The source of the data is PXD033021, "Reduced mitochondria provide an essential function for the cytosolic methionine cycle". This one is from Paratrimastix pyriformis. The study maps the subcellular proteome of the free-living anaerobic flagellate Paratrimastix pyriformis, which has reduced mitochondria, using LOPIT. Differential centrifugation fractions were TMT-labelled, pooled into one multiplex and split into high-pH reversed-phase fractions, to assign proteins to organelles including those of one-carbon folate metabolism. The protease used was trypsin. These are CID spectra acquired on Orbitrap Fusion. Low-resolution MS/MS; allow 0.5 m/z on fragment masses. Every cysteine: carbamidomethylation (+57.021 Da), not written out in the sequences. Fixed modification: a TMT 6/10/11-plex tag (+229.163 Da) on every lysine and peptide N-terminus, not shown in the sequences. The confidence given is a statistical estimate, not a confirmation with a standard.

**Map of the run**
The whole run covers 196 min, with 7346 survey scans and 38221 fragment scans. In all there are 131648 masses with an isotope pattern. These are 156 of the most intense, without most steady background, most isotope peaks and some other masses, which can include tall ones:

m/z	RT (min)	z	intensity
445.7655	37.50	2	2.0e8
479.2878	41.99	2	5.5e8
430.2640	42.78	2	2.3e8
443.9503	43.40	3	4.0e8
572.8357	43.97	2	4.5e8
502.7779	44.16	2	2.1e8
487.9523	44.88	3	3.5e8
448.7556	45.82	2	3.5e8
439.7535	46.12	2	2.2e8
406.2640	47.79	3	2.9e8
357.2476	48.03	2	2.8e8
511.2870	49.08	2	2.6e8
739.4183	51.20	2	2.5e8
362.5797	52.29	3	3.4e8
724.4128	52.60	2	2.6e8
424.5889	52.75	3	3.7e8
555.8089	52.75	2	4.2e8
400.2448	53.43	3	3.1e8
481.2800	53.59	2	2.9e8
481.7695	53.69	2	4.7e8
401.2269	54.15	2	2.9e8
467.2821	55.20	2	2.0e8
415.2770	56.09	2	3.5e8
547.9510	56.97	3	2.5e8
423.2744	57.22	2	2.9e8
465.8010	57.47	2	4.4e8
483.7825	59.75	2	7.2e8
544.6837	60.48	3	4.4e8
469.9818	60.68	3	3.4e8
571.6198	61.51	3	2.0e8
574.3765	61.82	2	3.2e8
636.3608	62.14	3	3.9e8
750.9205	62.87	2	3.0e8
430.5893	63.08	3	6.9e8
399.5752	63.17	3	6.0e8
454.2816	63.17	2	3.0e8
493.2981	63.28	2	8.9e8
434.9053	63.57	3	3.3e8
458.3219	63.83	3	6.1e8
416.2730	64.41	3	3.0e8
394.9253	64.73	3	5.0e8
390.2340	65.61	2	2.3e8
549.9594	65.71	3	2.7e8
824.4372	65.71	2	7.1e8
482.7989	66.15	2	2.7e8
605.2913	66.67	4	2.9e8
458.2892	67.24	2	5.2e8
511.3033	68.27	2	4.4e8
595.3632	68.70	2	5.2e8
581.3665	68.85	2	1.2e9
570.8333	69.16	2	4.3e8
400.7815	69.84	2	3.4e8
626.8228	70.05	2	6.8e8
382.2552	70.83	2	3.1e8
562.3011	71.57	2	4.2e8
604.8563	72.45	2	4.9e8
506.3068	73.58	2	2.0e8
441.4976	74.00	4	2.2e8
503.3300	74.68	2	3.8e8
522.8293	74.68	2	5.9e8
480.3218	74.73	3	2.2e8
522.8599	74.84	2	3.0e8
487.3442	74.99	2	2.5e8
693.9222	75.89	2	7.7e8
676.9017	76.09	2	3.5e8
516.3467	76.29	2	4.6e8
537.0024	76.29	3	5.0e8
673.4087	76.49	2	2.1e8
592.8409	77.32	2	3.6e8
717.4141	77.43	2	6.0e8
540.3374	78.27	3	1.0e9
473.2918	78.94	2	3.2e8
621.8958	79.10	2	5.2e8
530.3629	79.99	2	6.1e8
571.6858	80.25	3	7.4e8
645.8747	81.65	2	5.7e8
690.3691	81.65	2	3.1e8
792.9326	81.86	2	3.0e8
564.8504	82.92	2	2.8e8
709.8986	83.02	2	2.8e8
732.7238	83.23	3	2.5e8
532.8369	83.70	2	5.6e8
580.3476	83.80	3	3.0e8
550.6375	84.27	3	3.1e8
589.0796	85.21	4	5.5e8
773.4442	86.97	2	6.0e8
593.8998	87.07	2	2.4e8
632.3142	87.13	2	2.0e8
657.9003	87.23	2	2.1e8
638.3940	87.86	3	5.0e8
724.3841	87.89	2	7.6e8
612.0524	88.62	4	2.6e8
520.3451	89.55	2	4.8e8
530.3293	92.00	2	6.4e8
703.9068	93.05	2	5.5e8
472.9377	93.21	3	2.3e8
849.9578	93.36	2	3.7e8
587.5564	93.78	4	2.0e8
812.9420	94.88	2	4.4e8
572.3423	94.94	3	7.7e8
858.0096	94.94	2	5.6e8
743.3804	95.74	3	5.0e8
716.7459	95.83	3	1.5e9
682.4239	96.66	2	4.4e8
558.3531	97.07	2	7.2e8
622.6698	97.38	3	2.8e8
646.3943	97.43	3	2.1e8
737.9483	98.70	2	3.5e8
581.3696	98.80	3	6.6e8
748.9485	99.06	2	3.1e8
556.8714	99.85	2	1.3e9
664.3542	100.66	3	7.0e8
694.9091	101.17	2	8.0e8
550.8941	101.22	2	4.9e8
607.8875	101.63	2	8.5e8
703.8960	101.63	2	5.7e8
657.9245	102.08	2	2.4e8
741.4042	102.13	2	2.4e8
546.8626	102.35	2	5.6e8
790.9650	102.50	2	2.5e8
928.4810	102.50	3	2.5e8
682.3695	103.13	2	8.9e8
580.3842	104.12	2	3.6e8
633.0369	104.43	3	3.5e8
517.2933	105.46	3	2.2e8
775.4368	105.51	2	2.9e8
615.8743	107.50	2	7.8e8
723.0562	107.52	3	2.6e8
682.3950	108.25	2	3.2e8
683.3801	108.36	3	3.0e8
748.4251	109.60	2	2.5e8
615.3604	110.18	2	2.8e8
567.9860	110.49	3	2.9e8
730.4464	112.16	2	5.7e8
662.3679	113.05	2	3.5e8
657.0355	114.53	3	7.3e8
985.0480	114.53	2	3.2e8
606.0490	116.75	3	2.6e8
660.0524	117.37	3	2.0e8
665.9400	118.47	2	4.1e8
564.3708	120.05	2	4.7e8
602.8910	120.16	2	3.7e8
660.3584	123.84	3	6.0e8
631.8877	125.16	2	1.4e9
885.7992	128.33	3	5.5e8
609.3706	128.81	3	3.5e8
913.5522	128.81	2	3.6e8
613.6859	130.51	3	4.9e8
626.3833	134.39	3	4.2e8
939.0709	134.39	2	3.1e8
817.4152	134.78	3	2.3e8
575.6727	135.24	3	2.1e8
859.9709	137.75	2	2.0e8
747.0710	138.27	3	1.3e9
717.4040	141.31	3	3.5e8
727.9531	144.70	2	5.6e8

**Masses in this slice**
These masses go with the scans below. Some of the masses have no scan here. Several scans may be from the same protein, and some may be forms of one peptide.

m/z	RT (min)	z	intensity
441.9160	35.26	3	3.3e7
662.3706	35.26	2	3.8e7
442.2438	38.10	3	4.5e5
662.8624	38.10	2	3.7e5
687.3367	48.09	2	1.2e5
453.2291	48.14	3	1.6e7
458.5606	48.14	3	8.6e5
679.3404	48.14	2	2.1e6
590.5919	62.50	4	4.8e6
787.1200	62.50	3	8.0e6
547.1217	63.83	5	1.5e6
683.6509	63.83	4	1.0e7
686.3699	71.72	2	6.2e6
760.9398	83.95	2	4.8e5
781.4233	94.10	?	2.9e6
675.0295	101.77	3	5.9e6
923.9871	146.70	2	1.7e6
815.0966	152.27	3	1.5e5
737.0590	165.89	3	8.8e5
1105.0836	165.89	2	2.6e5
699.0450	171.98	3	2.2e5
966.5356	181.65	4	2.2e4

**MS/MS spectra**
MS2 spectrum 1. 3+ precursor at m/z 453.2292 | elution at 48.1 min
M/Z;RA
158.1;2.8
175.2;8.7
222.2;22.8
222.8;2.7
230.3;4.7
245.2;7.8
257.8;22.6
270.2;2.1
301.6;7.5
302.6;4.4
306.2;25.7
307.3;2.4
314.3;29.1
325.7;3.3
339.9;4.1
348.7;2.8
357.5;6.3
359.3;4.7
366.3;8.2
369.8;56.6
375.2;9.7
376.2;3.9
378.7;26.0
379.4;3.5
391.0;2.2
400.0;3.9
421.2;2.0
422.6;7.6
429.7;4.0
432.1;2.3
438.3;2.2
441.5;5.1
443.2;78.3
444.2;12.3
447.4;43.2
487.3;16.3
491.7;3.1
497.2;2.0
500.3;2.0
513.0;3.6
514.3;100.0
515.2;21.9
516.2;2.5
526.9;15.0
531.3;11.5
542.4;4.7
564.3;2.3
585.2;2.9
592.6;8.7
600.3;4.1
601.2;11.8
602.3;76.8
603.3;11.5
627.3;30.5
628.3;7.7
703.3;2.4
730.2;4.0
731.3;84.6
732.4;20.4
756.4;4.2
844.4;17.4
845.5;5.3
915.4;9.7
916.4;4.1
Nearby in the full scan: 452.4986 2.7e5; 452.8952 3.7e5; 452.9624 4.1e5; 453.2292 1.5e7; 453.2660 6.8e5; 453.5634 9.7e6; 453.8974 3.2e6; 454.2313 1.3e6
Fragment assignments:
| m/z | ion |
|---|---|
| 175.2 | y1 |
| 306.2 | y2 |
| 443.2 | y3 |
| 222.2 | y3^2+ |
| 514.3 | y4 |
| 257.8 | y4^2+ |
| 627.3 | y5 |
| 314.3 | y5^2+ |
| 756.4 | y6 |
| 378.7 | y6^2+ |
| 500.3 | y8^2+ |
| 359.3 | b1 |
| 487.3 | b2 |
| 602.3 | b3 |
| 731.3 | b4 |
| 366.3 | b4^2+ |
| 844.4 | b5 |
| 915.4 | b6 |
| 526.9 | b7^2+ |
| 592.6 | b8^2+ |
| 158.1 | y1-17 |
| 497.2 | y4-17 |
| 369.8 | y6-18^2+ |
| 447.4 | precursor-18^3+ |
| 444.2 | y3 iso1 |
| 515.2 | y4 iso1 |
| 603.3 | b3 iso1 |
| 628.3 | y5 iso1 |
| 732.4 | b4 iso1 |
| 845.5 | b5 iso1 |
| 916.4 | b6 iso1 |
Likeliest peptide: EQDELAHMR (firm)
Source protein: Cytosolic iron-sulfur protein assembly protein CIAO1 homolog (PAPYR_1294, A0ABQ8USK4)

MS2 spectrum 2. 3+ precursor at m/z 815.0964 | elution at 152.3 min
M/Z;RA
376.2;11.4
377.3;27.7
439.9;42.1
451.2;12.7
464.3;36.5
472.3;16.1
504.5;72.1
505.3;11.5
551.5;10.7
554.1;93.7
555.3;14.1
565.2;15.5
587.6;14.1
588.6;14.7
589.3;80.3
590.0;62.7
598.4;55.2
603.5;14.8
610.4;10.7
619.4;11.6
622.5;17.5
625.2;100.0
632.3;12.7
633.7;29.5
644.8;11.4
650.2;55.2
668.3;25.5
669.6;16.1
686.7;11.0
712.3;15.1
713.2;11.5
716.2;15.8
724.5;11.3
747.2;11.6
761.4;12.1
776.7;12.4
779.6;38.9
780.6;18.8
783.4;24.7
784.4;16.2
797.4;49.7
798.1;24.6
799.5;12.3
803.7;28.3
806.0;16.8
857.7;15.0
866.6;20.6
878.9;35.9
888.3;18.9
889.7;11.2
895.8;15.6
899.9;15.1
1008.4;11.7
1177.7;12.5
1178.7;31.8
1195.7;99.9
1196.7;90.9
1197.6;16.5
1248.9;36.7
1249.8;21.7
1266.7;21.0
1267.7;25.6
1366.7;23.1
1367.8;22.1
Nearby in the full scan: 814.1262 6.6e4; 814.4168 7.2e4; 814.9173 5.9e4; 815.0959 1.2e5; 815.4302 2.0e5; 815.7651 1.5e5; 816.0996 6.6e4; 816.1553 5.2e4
Fragment assignments:
| m/z | ion |
|---|---|
| 451.2 | y3 |
| 565.2 | y4 |
| 712.3 | y5 |
| 1195.7 | y10 |
| 598.4 | y10^2+ |
| 1266.7 | y11 |
| 669.6 | y12^2+ |
| 889.7 | y16^2+ |
| 472.3 | b2 |
| 779.6 | b5 |
| 504.5 | b7^2+ |
| 554.1 | b8^2+ |
| 1177.7 | b9 |
| 1248.9 | b10 |
| 625.2 | b10^2+ |
| 866.6 | b15^2+ |
| 551.5 | b3-18 |
| 857.7 | b15-18^2+ |
| 783.4 | y6 or y14^2+ |
| 780.6 | b5 iso1 |
| 1196.7 | y10 iso1 |
| 1249.8 | b10 iso1 |
Likeliest peptide: ELPPLVEVAAPDEAAFNEFR (firm)
Source protein: Cytosolic iron-sulfur protein assembly protein CIAO1 homolog (PAPYR_1294, A0ABQ8USK4)

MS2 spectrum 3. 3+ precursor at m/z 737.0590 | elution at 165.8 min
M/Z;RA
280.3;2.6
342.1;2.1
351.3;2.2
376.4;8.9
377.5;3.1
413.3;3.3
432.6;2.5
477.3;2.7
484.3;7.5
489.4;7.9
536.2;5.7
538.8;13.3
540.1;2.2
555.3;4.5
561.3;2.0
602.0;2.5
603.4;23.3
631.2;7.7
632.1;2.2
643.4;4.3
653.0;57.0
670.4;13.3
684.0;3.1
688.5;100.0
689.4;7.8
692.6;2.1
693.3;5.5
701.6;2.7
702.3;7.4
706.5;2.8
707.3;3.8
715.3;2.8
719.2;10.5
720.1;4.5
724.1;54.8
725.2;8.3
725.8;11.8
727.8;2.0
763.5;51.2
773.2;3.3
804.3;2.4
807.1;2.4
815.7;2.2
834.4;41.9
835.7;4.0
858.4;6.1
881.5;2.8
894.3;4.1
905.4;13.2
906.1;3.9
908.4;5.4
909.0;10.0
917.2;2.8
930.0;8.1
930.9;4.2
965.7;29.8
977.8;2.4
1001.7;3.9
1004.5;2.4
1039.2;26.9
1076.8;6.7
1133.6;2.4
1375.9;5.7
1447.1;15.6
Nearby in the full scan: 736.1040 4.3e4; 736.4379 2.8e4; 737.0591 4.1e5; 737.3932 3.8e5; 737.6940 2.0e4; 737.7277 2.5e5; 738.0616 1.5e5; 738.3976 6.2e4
Fragment assignments:
| m/z | ion |
|---|---|
| 280.3 | y2 |
| 351.3 | y3 |
| 763.5 | y7 |
| 834.4 | y8 |
| 905.4 | y9 |
| 1004.5 | y10 |
| 1133.6 | y11 |
| 670.4 | b4 |
| 977.8 | b7 |
| 1076.8 | b8 |
| 538.8 | b8^2+ |
| 603.4 | b9^2+ |
| 653.0 | b10^2+ |
| 1375.9 | b11 |
| 688.5 | b11^2+ |
| 1447.1 | b12 |
| 724.1 | b12^2+ |
| 930.0 | b16^2+ |
| 965.7 | b17^2+ |
| 1039.2 | b18^2+ |
Likeliest peptide: TPELPPLVEVAAPDEAAFN (firm)
Source protein: Cytosolic iron-sulfur protein assembly protein CIAO1 homolog (PAPYR_1294, A0ABQ8USK4)

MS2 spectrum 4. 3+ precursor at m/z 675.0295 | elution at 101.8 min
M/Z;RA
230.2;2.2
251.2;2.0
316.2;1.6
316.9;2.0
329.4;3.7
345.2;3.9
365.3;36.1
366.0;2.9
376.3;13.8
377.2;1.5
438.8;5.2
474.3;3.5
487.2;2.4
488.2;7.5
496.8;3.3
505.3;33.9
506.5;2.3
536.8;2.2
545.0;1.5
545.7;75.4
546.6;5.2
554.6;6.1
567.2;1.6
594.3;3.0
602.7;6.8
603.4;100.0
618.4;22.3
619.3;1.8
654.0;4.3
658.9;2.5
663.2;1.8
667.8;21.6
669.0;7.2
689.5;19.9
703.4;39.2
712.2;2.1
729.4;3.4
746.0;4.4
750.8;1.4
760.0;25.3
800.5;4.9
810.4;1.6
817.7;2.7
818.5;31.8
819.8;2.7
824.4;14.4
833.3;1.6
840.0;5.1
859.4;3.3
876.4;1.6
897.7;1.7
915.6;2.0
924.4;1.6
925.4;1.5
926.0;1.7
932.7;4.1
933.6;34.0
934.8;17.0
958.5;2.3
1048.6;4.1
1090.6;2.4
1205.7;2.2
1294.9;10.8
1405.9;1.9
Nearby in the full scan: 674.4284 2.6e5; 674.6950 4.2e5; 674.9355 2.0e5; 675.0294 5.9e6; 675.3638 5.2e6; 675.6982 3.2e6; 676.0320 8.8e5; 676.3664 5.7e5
Fragment assignments:
| m/z | ion |
|---|---|
| 376.3 | y1 |
| 505.3 | y2 |
| 618.4 | y3 |
| 689.5 | y4 |
| 818.5 | y5 |
| 933.6 | y6 |
| 1048.6 | y7 |
| 1294.9 | y9 |
| 840.0 | y12^2+ |
| 345.2 | b1 |
| 729.4 | b4 |
| 365.3 | b4^2+ |
| 438.8 | b5^2+ |
| 1090.6 | b7 |
| 545.7 | b7^2+ |
| 1205.7 | b8 |
| 603.4 | b8^2+ |
| 667.8 | b9^2+ |
| 703.4 | b10^2+ |
| 760.0 | b11^2+ |
| 824.4 | b12^2+ |
| 800.5 | y5-18 |
| 915.6 | y6-18 |
| 859.4 | b5-17 |
| 536.8 | b7-18^2+ |
| 658.9 | b9-18^2+ |
| 377.2 | y1 iso1 |
| 506.5 | y2 iso1 |
| 619.3 | y3 iso1 |
Likeliest peptide: DRLDFVDDEALEK (firm)
Source protein: Cytosolic iron-sulfur protein assembly protein CIAO1 homolog (PAPYR_1294, A0ABQ8USK4)

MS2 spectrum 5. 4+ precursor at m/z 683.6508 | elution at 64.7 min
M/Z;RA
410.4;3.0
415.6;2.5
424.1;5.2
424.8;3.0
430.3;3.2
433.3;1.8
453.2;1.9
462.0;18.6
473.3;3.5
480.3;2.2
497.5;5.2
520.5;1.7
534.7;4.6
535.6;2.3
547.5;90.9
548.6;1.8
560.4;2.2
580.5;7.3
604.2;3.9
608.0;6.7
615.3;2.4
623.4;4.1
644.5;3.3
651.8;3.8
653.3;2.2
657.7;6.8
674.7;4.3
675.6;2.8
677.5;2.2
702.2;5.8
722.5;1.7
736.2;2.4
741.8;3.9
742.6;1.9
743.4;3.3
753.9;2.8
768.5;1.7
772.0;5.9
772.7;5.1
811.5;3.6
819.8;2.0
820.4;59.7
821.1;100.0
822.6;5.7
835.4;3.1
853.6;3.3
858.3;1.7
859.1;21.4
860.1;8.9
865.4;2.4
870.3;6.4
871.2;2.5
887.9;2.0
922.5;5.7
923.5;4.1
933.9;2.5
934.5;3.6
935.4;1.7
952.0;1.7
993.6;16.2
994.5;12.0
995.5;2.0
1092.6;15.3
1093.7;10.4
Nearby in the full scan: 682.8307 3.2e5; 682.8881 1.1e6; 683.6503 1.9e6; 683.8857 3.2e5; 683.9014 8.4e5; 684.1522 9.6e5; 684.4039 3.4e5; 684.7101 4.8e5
Fragment assignments:
| m/z | ion |
|---|---|
| 473.3 | y2 |
| 820.4 | y8^2+ |
| 870.3 | y9^2+ |
| 430.3 | b2 |
| 615.3 | b4 |
| 865.4 | b6 |
| 922.5 | b7 |
| 462.0 | b7^2+ |
| 993.6 | b8 |
| 1092.6 | b9 |
| 822.6 | b12^2+ |
| 923.5 | b7 iso1 |
| 994.5 | b8 iso1 |
| 1093.7 | b9 iso1 |
Likeliest peptide: AEQGSYGAVPPKEEKPK (firm)
Source protein: Integral membrane protein (PAPYR_933, A0ABQ8UU03)

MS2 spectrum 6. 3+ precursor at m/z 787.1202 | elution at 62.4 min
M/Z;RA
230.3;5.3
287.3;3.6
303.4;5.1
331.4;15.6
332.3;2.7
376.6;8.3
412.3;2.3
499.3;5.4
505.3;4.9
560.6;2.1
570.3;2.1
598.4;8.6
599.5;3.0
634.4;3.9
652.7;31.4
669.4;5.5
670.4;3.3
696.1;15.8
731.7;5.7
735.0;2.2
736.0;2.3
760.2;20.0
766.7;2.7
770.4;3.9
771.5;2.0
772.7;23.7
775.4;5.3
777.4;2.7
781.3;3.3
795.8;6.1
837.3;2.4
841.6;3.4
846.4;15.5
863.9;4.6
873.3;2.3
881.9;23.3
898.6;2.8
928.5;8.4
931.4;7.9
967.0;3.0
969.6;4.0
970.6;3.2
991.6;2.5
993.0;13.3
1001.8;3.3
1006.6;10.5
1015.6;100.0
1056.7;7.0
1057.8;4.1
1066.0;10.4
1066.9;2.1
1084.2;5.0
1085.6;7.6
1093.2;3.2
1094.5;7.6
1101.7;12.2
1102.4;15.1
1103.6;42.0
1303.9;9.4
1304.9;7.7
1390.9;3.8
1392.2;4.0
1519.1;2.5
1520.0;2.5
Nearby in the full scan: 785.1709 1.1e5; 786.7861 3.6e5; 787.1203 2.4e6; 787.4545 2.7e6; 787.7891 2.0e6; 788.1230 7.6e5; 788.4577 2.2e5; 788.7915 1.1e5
Fragment assignments:
| m/z | ion |
|---|---|
| 505.3 | y2 |
| 634.4 | y3 |
| 991.6 | y4 |
| 560.6 | y5^2+ |
| 1303.9 | y7 |
| 652.7 | y7^2+ |
| 1390.9 | y8 |
| 696.1 | y8^2+ |
| 731.7 | y9^2+ |
| 1519.1 | y10 |
| 760.2 | y10^2+ |
| 795.8 | y11^2+ |
| 846.4 | y12^2+ |
| 881.9 | y13^2+ |
| 931.4 | y14^2+ |
| 331.4 | b1 |
| 499.3 | b3 |
| 598.4 | b4 |
| 669.4 | b5 |
| 841.6 | b7 |
| 898.6 | b8 |
| 969.6 | b9 |
| 1056.7 | b10 |
| 928.5 | b15^2+ |
| 993.0 | b16^2+ |
| 1101.7 | y5-18 |
| 303.4 | a1 |
| 599.5 | b4 iso1 |
| 970.6 | b9 iso1 |
| 1057.8 | b10 iso1 |
| 1304.9 | y7 iso1 |
| 1520.0 | y10 iso1 |
Likeliest peptide: TPAVATAGASPSQKEEK (firm)
Source protein: Cytosolic iron-sulfur protein assembly protein CIAO1 homolog (PAPYR_1294, A0ABQ8USK4)

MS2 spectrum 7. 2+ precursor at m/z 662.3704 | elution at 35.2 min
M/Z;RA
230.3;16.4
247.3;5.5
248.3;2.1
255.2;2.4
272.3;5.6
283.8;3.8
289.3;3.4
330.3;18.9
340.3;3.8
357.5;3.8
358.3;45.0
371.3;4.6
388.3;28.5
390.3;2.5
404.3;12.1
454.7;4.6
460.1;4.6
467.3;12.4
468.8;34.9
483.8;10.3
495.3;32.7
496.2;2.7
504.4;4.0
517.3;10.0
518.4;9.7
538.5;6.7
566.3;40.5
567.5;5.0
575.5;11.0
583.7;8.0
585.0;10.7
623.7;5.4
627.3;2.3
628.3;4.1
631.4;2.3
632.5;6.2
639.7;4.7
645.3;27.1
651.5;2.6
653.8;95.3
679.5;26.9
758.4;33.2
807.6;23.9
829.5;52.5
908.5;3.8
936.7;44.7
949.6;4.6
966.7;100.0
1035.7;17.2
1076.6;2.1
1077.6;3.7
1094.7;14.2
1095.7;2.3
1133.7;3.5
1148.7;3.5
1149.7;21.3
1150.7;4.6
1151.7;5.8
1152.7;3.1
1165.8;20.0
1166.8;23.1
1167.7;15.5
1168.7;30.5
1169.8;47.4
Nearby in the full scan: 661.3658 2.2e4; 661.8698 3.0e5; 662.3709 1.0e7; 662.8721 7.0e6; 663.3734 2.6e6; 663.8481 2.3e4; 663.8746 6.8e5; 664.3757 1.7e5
Fragment assignments:
| m/z | ion |
|---|---|
| 289.3 | y2 |
| 388.3 | y3 |
| 517.3 | y4 |
| 758.4 | y6 |
| 829.5 | y7 |
| 966.7 | y8 |
| 483.8 | y8^2+ |
| 358.3 | b1 |
| 495.3 | b2 |
| 566.3 | b3 |
| 679.5 | b4 |
| 807.6 | b5 |
| 404.3 | b5^2+ |
| 936.7 | b6 |
| 468.8 | b6^2+ |
| 1035.7 | b7 |
| 1149.7 | b8 |
| 575.5 | b8^2+ |
| 272.3 | y2-17 |
| 371.3 | y3-17 |
| 627.3 | y5-18 |
| 628.3 | y5-17 |
| 949.6 | y8-17 |
| 330.3 | a1 |
| 467.3 | a2 |
| 538.5 | a3 |
| 651.5 | a4 |
| 653.8 | precursor-18^2+ |
| 496.2 | b2 iso1 |
| 567.5 | b3 iso1 |
| 1150.7 | b8 iso1 |
Likeliest peptide: QHALQEVNR (firm)
Source protein: Cytosolic iron-sulfur protein assembly protein CIAO1 homolog (PAPYR_1294, A0ABQ8USK4)

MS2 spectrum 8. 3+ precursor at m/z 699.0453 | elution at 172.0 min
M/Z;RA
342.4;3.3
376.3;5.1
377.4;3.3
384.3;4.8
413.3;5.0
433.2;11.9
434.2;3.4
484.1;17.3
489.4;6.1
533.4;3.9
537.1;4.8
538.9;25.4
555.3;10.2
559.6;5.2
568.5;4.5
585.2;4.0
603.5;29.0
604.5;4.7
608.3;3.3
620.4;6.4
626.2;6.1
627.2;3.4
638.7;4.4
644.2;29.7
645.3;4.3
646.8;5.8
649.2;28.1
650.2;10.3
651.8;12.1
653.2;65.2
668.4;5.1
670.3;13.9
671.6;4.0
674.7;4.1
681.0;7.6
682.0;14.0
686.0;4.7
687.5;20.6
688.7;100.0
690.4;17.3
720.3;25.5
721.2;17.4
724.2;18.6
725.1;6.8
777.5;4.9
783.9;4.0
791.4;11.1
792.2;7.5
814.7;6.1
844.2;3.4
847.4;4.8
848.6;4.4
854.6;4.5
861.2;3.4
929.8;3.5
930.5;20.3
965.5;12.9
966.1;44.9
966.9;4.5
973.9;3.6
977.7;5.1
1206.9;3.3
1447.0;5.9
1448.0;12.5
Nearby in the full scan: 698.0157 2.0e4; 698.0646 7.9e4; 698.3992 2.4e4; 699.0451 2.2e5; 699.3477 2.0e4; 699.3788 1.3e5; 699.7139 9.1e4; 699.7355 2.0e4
Relative to scan 3, the neutral mass is about 114.04 Da lighter. The peaks in common include that scan's b7, b8^2+, b9^2+, b10^2+, b11^2+, b12, b12^2+ and b17^2+. Shifted by that mass: that scan's y7 to 649.2 (y6 here), y8 to 720.3 (y7 here), y9 to 791.4 (y8 here).
Fragment assignments:
| m/z | ion |
|---|---|
| 649.2 | y6 |
| 720.3 | y7 |
| 791.4 | y8 |
| 670.3 | b4 |
| 977.7 | b7 |
| 538.9 | b8^2+ |
| 603.5 | b9^2+ |
| 653.2 | b10^2+ |
| 688.7 | b11^2+ |
| 1447.0 | b12 |
| 724.2 | b12^2+ |
| 965.5 | b17^2+ |
| 650.2 | y6 iso1 |
Likeliest peptide: TPELPPLVEVAAPDEAAF (good)
Source protein: Cytosolic iron-sulfur protein assembly protein CIAO1 homolog (PAPYR_1294, A0ABQ8USK4)

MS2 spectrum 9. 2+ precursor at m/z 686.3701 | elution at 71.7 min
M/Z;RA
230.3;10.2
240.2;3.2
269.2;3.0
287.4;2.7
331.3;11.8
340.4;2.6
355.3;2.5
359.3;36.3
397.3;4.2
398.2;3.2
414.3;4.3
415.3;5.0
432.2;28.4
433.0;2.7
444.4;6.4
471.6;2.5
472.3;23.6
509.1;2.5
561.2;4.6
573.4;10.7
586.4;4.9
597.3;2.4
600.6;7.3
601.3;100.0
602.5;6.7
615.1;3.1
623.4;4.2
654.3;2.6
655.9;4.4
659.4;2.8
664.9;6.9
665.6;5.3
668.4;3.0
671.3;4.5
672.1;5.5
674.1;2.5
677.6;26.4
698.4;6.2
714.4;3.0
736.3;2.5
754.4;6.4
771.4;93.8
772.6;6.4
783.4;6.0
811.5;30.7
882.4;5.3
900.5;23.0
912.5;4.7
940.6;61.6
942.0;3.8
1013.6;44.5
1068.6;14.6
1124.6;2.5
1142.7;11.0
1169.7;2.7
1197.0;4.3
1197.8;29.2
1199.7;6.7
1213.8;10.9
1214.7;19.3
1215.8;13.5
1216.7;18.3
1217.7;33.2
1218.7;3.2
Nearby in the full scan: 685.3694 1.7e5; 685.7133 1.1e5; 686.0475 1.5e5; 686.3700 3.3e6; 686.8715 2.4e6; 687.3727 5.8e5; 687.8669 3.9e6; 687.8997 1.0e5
Fragment assignments:
| m/z | ion |
|---|---|
| 432.2 | y3 |
| 561.2 | y4 |
| 771.4 | y6 |
| 900.5 | y7 |
| 1013.6 | y8 |
| 359.3 | b1 |
| 472.3 | b2 |
| 601.3 | b3 |
| 698.4 | b4 |
| 811.5 | b5 |
| 940.6 | b6 |
| 1068.6 | b7 |
| 1197.8 | b8 |
| 414.3 | y3-18 |
| 415.3 | y3-17 |
| 754.4 | y6-17 |
| 882.4 | y7-18 |
| 331.3 | a1 |
| 444.4 | a2 |
| 573.4 | a3 |
| 912.5 | a6 |
| 677.6 | precursor-18^2+ |
| 602.5 | b3 iso1 |
Likeliest peptide: EIEPLEQER (firm)
Source protein: Cytosolic iron-sulfur protein assembly protein CIAO1 homolog (PAPYR_1294, A0ABQ8USK4)

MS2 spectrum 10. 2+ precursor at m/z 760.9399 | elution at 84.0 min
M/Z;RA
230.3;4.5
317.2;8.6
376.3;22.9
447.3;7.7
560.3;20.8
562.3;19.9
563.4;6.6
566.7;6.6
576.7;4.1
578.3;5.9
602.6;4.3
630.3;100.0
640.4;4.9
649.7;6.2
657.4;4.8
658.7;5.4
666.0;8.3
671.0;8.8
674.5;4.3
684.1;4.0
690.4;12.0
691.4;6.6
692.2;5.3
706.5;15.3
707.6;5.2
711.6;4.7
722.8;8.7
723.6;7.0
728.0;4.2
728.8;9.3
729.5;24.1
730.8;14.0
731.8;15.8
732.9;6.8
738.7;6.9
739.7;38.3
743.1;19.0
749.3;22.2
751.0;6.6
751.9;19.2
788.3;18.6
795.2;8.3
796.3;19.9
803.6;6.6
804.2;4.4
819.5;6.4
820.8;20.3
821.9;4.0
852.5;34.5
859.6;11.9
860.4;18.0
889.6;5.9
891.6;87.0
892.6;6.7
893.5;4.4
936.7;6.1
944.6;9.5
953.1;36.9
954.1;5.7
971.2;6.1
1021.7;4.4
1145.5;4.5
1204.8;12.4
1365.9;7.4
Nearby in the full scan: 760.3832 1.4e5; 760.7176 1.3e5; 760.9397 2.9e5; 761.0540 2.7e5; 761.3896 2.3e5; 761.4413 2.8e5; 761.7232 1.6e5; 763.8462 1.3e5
Fragment assignments:
| m/z | ion |
|---|---|
| 376.3 | y1 |
| 447.3 | y2 |
| 560.3 | y3 |
| 891.6 | y6 |
| 1204.8 | y9 |
| 317.2 | b1 |
| 630.3 | b4 |
| 1145.5 | b9 |
| 706.5 | y4-17 |
| 751.9 | precursor-18^2+ |
| 707.6 | y4-17 iso1 |
| 892.6 | y6 iso1 |
Likeliest peptide: SPTDPAYLAK (fair)
Source protein: Nucleic acid-binding (PAPYR_6098, A0ABQ8UIN3), if the peptide is right

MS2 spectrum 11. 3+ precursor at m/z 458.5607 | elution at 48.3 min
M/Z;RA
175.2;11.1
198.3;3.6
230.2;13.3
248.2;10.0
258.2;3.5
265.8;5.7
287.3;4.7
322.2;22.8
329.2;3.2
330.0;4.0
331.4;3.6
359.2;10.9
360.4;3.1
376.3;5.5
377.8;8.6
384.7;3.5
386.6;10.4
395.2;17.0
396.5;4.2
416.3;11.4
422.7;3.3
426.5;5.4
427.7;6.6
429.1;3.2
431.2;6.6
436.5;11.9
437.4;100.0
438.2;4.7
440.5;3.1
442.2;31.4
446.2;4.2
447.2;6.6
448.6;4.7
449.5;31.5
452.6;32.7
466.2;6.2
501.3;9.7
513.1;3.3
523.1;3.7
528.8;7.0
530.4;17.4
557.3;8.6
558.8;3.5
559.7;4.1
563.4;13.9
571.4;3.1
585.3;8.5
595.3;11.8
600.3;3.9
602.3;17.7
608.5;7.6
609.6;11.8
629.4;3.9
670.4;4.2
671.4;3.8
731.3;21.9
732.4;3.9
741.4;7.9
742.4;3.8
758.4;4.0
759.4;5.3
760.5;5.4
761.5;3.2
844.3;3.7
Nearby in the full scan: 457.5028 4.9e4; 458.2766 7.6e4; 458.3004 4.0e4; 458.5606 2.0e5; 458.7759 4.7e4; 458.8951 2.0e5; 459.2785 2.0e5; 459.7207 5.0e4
Against scan 1, this peptide measures about 15.99 Da heavier. The peaks in common include that scan's b1, b3, b4 and y1. Moved by the same mass, divided by the ion's charge: that scan's b8^2+ to 600.3, y3^2+ to 230.2, y4 to 530.4, y4^2+ to 265.8, y6^2+ to 386.6.
Fragment assignments:
| m/z | ion |
|---|---|
| 175.2 | y1 |
| 230.2 | y3^2+ |
| 530.4 | y4 |
| 265.8 | y4^2+ |
| 386.6 | y6^2+ |
| 359.2 | b1 |
| 602.3 | b3 |
| 731.3 | b4 |
| 600.3 | b8^2+ |
| 442.2 | y3-17 |
| 377.8 | y6-18^2+ |
| 585.3 | b3-17 |
| 449.5 | b6-18^2+ |
| 322.2 | y2 or y5^2+ |
| 452.6 | precursor-18^3+ |
| 360.4 | b1 iso1 |
| 732.4 | b4 iso1 |
Likeliest peptide: EQDELAHM[Oxidation]R (firm)
Source protein: Cytosolic iron-sulfur protein assembly protein CIAO1 homolog (PAPYR_1294, A0ABQ8USK4)

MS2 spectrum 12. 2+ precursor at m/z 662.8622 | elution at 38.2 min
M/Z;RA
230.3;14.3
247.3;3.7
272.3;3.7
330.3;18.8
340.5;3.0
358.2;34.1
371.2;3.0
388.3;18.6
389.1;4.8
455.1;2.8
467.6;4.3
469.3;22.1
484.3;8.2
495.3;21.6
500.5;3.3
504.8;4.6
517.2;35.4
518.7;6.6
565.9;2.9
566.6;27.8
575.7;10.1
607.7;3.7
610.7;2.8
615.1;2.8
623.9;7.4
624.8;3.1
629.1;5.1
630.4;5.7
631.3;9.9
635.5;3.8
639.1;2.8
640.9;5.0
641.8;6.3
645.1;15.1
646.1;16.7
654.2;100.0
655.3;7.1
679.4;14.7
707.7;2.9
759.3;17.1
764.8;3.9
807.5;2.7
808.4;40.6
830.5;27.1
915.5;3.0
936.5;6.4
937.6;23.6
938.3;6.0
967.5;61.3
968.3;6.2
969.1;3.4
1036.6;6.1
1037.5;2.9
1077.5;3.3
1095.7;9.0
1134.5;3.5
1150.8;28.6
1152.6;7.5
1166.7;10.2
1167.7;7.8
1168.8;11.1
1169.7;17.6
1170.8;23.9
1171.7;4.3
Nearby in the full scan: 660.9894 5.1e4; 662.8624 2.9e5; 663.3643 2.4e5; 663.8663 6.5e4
Against scan 7, this peptide measures about 0.98 Da heavier. Shared peaks include scan 7's b1, b2, b4, b6^2+, y3, y4 and y8^2+.
Fragment assignments:
| m/z | ion |
|---|---|
| 388.3 | y3 |
| 517.2 | y4 |
| 759.3 | y6 |
| 830.5 | y7 |
| 967.5 | y8 |
| 484.3 | y8^2+ |
| 358.2 | b1 |
| 495.3 | b2 |
| 679.4 | b4 |
| 808.4 | b5 |
| 937.6 | b6 |
| 469.3 | b6^2+ |
| 1036.6 | b7 |
| 1150.8 | b8 |
| 330.3 | a1 |
| 654.2 | precursor-18^2+ |
| 389.1 | y3 iso1 |
| 1037.5 | b7 iso1 |
Likeliest peptide: QHALQ[Deamidated]EVNR (firm)
Source protein: Cytosolic iron-sulfur protein assembly protein CIAO1 homolog (PAPYR_1294, A0ABQ8USK4)

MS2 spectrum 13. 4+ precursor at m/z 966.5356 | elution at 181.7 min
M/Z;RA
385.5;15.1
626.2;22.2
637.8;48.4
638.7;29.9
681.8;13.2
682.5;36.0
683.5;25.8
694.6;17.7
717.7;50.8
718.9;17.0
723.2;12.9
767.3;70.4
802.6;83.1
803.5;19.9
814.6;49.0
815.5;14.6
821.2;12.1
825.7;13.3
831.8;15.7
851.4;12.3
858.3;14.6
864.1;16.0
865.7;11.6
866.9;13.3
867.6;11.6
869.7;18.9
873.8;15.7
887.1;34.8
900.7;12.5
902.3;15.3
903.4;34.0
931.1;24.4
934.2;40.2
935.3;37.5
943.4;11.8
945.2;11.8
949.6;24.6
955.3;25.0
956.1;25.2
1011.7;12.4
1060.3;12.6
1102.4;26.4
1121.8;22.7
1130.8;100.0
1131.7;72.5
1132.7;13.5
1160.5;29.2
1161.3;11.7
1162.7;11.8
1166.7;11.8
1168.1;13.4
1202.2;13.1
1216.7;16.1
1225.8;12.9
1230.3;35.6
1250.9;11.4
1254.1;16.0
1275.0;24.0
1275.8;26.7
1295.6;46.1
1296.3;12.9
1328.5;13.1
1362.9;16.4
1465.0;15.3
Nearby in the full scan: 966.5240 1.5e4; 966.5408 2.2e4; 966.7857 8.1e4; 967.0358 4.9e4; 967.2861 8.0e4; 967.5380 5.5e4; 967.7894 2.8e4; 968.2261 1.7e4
Fragment assignments:
| m/z | ion |
|---|---|
| 385.5 | y3 |
| 1275.0 | y13 |
| 637.8 | y13^2+ |
| 694.6 | y14^2+ |
| 902.3 | y19^2+ |
| 1102.4 | y23^2+ |
| 1130.8 | y24^2+ |
| 814.6 | b6 |
| 1121.8 | b9 |
| 1362.9 | b12 |
| 717.7 | b13^2+ |
| 767.3 | b14^2+ |
| 1295.6 | b26^2+ |
| 1465.0 | b30^2+ |
| 815.5 | b6 iso1 |
Likeliest peptide: SVALTLPPLAGLAVAGAEAEGEASALPGNAPDPAGLPLR (good)
Source protein: J domain-containing protein (PAPYR_7865, A0ABQ8UC23)

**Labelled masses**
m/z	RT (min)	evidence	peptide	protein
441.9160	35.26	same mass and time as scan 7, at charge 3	QHALQEVNR	Cytosolic iron-sulfur protein assembly protein CIAO1 homolog (A0ABQ8USK4)
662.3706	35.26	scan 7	QHALQEVNR	Cytosolic iron-sulfur protein assembly protein CIAO1 homolog (A0ABQ8USK4)
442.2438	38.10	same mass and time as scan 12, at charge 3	QHALQ[Deamidated]EVNR	Cytosolic iron-sulfur protein assembly protein CIAO1 homolog (A0ABQ8USK4)
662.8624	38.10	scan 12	QHALQ[Deamidated]EVNR	Cytosolic iron-sulfur protein assembly protein CIAO1 homolog (A0ABQ8USK4)
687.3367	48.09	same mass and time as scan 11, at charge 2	EQDELAHM[Oxidation]R	Cytosolic iron-sulfur protein assembly protein CIAO1 homolog (A0ABQ8USK4)
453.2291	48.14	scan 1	EQDELAHMR	Cytosolic iron-sulfur protein assembly protein CIAO1 homolog (A0ABQ8USK4)
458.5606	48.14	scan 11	EQDELAHM[Oxidation]R	Cytosolic iron-sulfur protein assembly protein CIAO1 homolog (A0ABQ8USK4)
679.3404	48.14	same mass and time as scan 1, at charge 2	EQDELAHMR	Cytosolic iron-sulfur protein assembly protein CIAO1 homolog (A0ABQ8USK4)
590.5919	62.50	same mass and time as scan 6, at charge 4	TPAVATAGASPSQKEEK	Cytosolic iron-sulfur protein assembly protein CIAO1 homolog (A0ABQ8USK4)
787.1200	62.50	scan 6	TPAVATAGASPSQKEEK	Cytosolic iron-sulfur protein assembly protein CIAO1 homolog (A0ABQ8USK4)
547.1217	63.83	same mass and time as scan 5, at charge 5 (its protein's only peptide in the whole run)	AEQGSYGAVPPKEEKPK	Integral membrane protein (A0ABQ8UU03) (rests on one peptide)
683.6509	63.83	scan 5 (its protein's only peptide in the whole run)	AEQGSYGAVPPKEEKPK	Integral membrane protein (A0ABQ8UU03) (rests on one peptide)
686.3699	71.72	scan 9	EIEPLEQER	Cytosolic iron-sulfur protein assembly protein CIAO1 homolog (A0ABQ8USK4)
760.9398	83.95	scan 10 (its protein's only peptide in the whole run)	SPTDPAYLAK (uncertain)	Nucleic acid-binding (A0ABQ8UIN3), if the peptide is right (rests on one peptide)
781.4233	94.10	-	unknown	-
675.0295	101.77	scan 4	DRLDFVDDEALEK	Cytosolic iron-sulfur protein assembly protein CIAO1 homolog (A0ABQ8USK4)
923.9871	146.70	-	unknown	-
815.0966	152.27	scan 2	ELPPLVEVAAPDEAAFNEFR	Cytosolic iron-sulfur protein assembly protein CIAO1 homolog (A0ABQ8USK4)
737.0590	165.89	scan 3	TPELPPLVEVAAPDEAAFN	Cytosolic iron-sulfur protein assembly protein CIAO1 homolog (A0ABQ8USK4)
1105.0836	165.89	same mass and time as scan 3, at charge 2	TPELPPLVEVAAPDEAAFN	Cytosolic iron-sulfur protein assembly protein CIAO1 homolog (A0ABQ8USK4)
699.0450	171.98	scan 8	TPELPPLVEVAAPDEAAF	Cytosolic iron-sulfur protein assembly protein CIAO1 homolog (A0ABQ8USK4)
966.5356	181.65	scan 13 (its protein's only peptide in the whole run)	SVALTLPPLAGLAVAGAEAEGEASALPGNAPDPAGLPLR	J domain-containing protein (A0ABQ8UC23) (rests on one peptide)

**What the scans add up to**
- Scans 1, 2, 3, 4, 6, 7, 8, 9, 11 and 12: 8 peptides of Cytosolic iron-sulfur protein assembly protein CIAO1 homolog (PAPYR_1294, A0ABQ8USK4). These scans cover residues 377-415, 463-471, 489-497 and 507-528 of its 948 residues.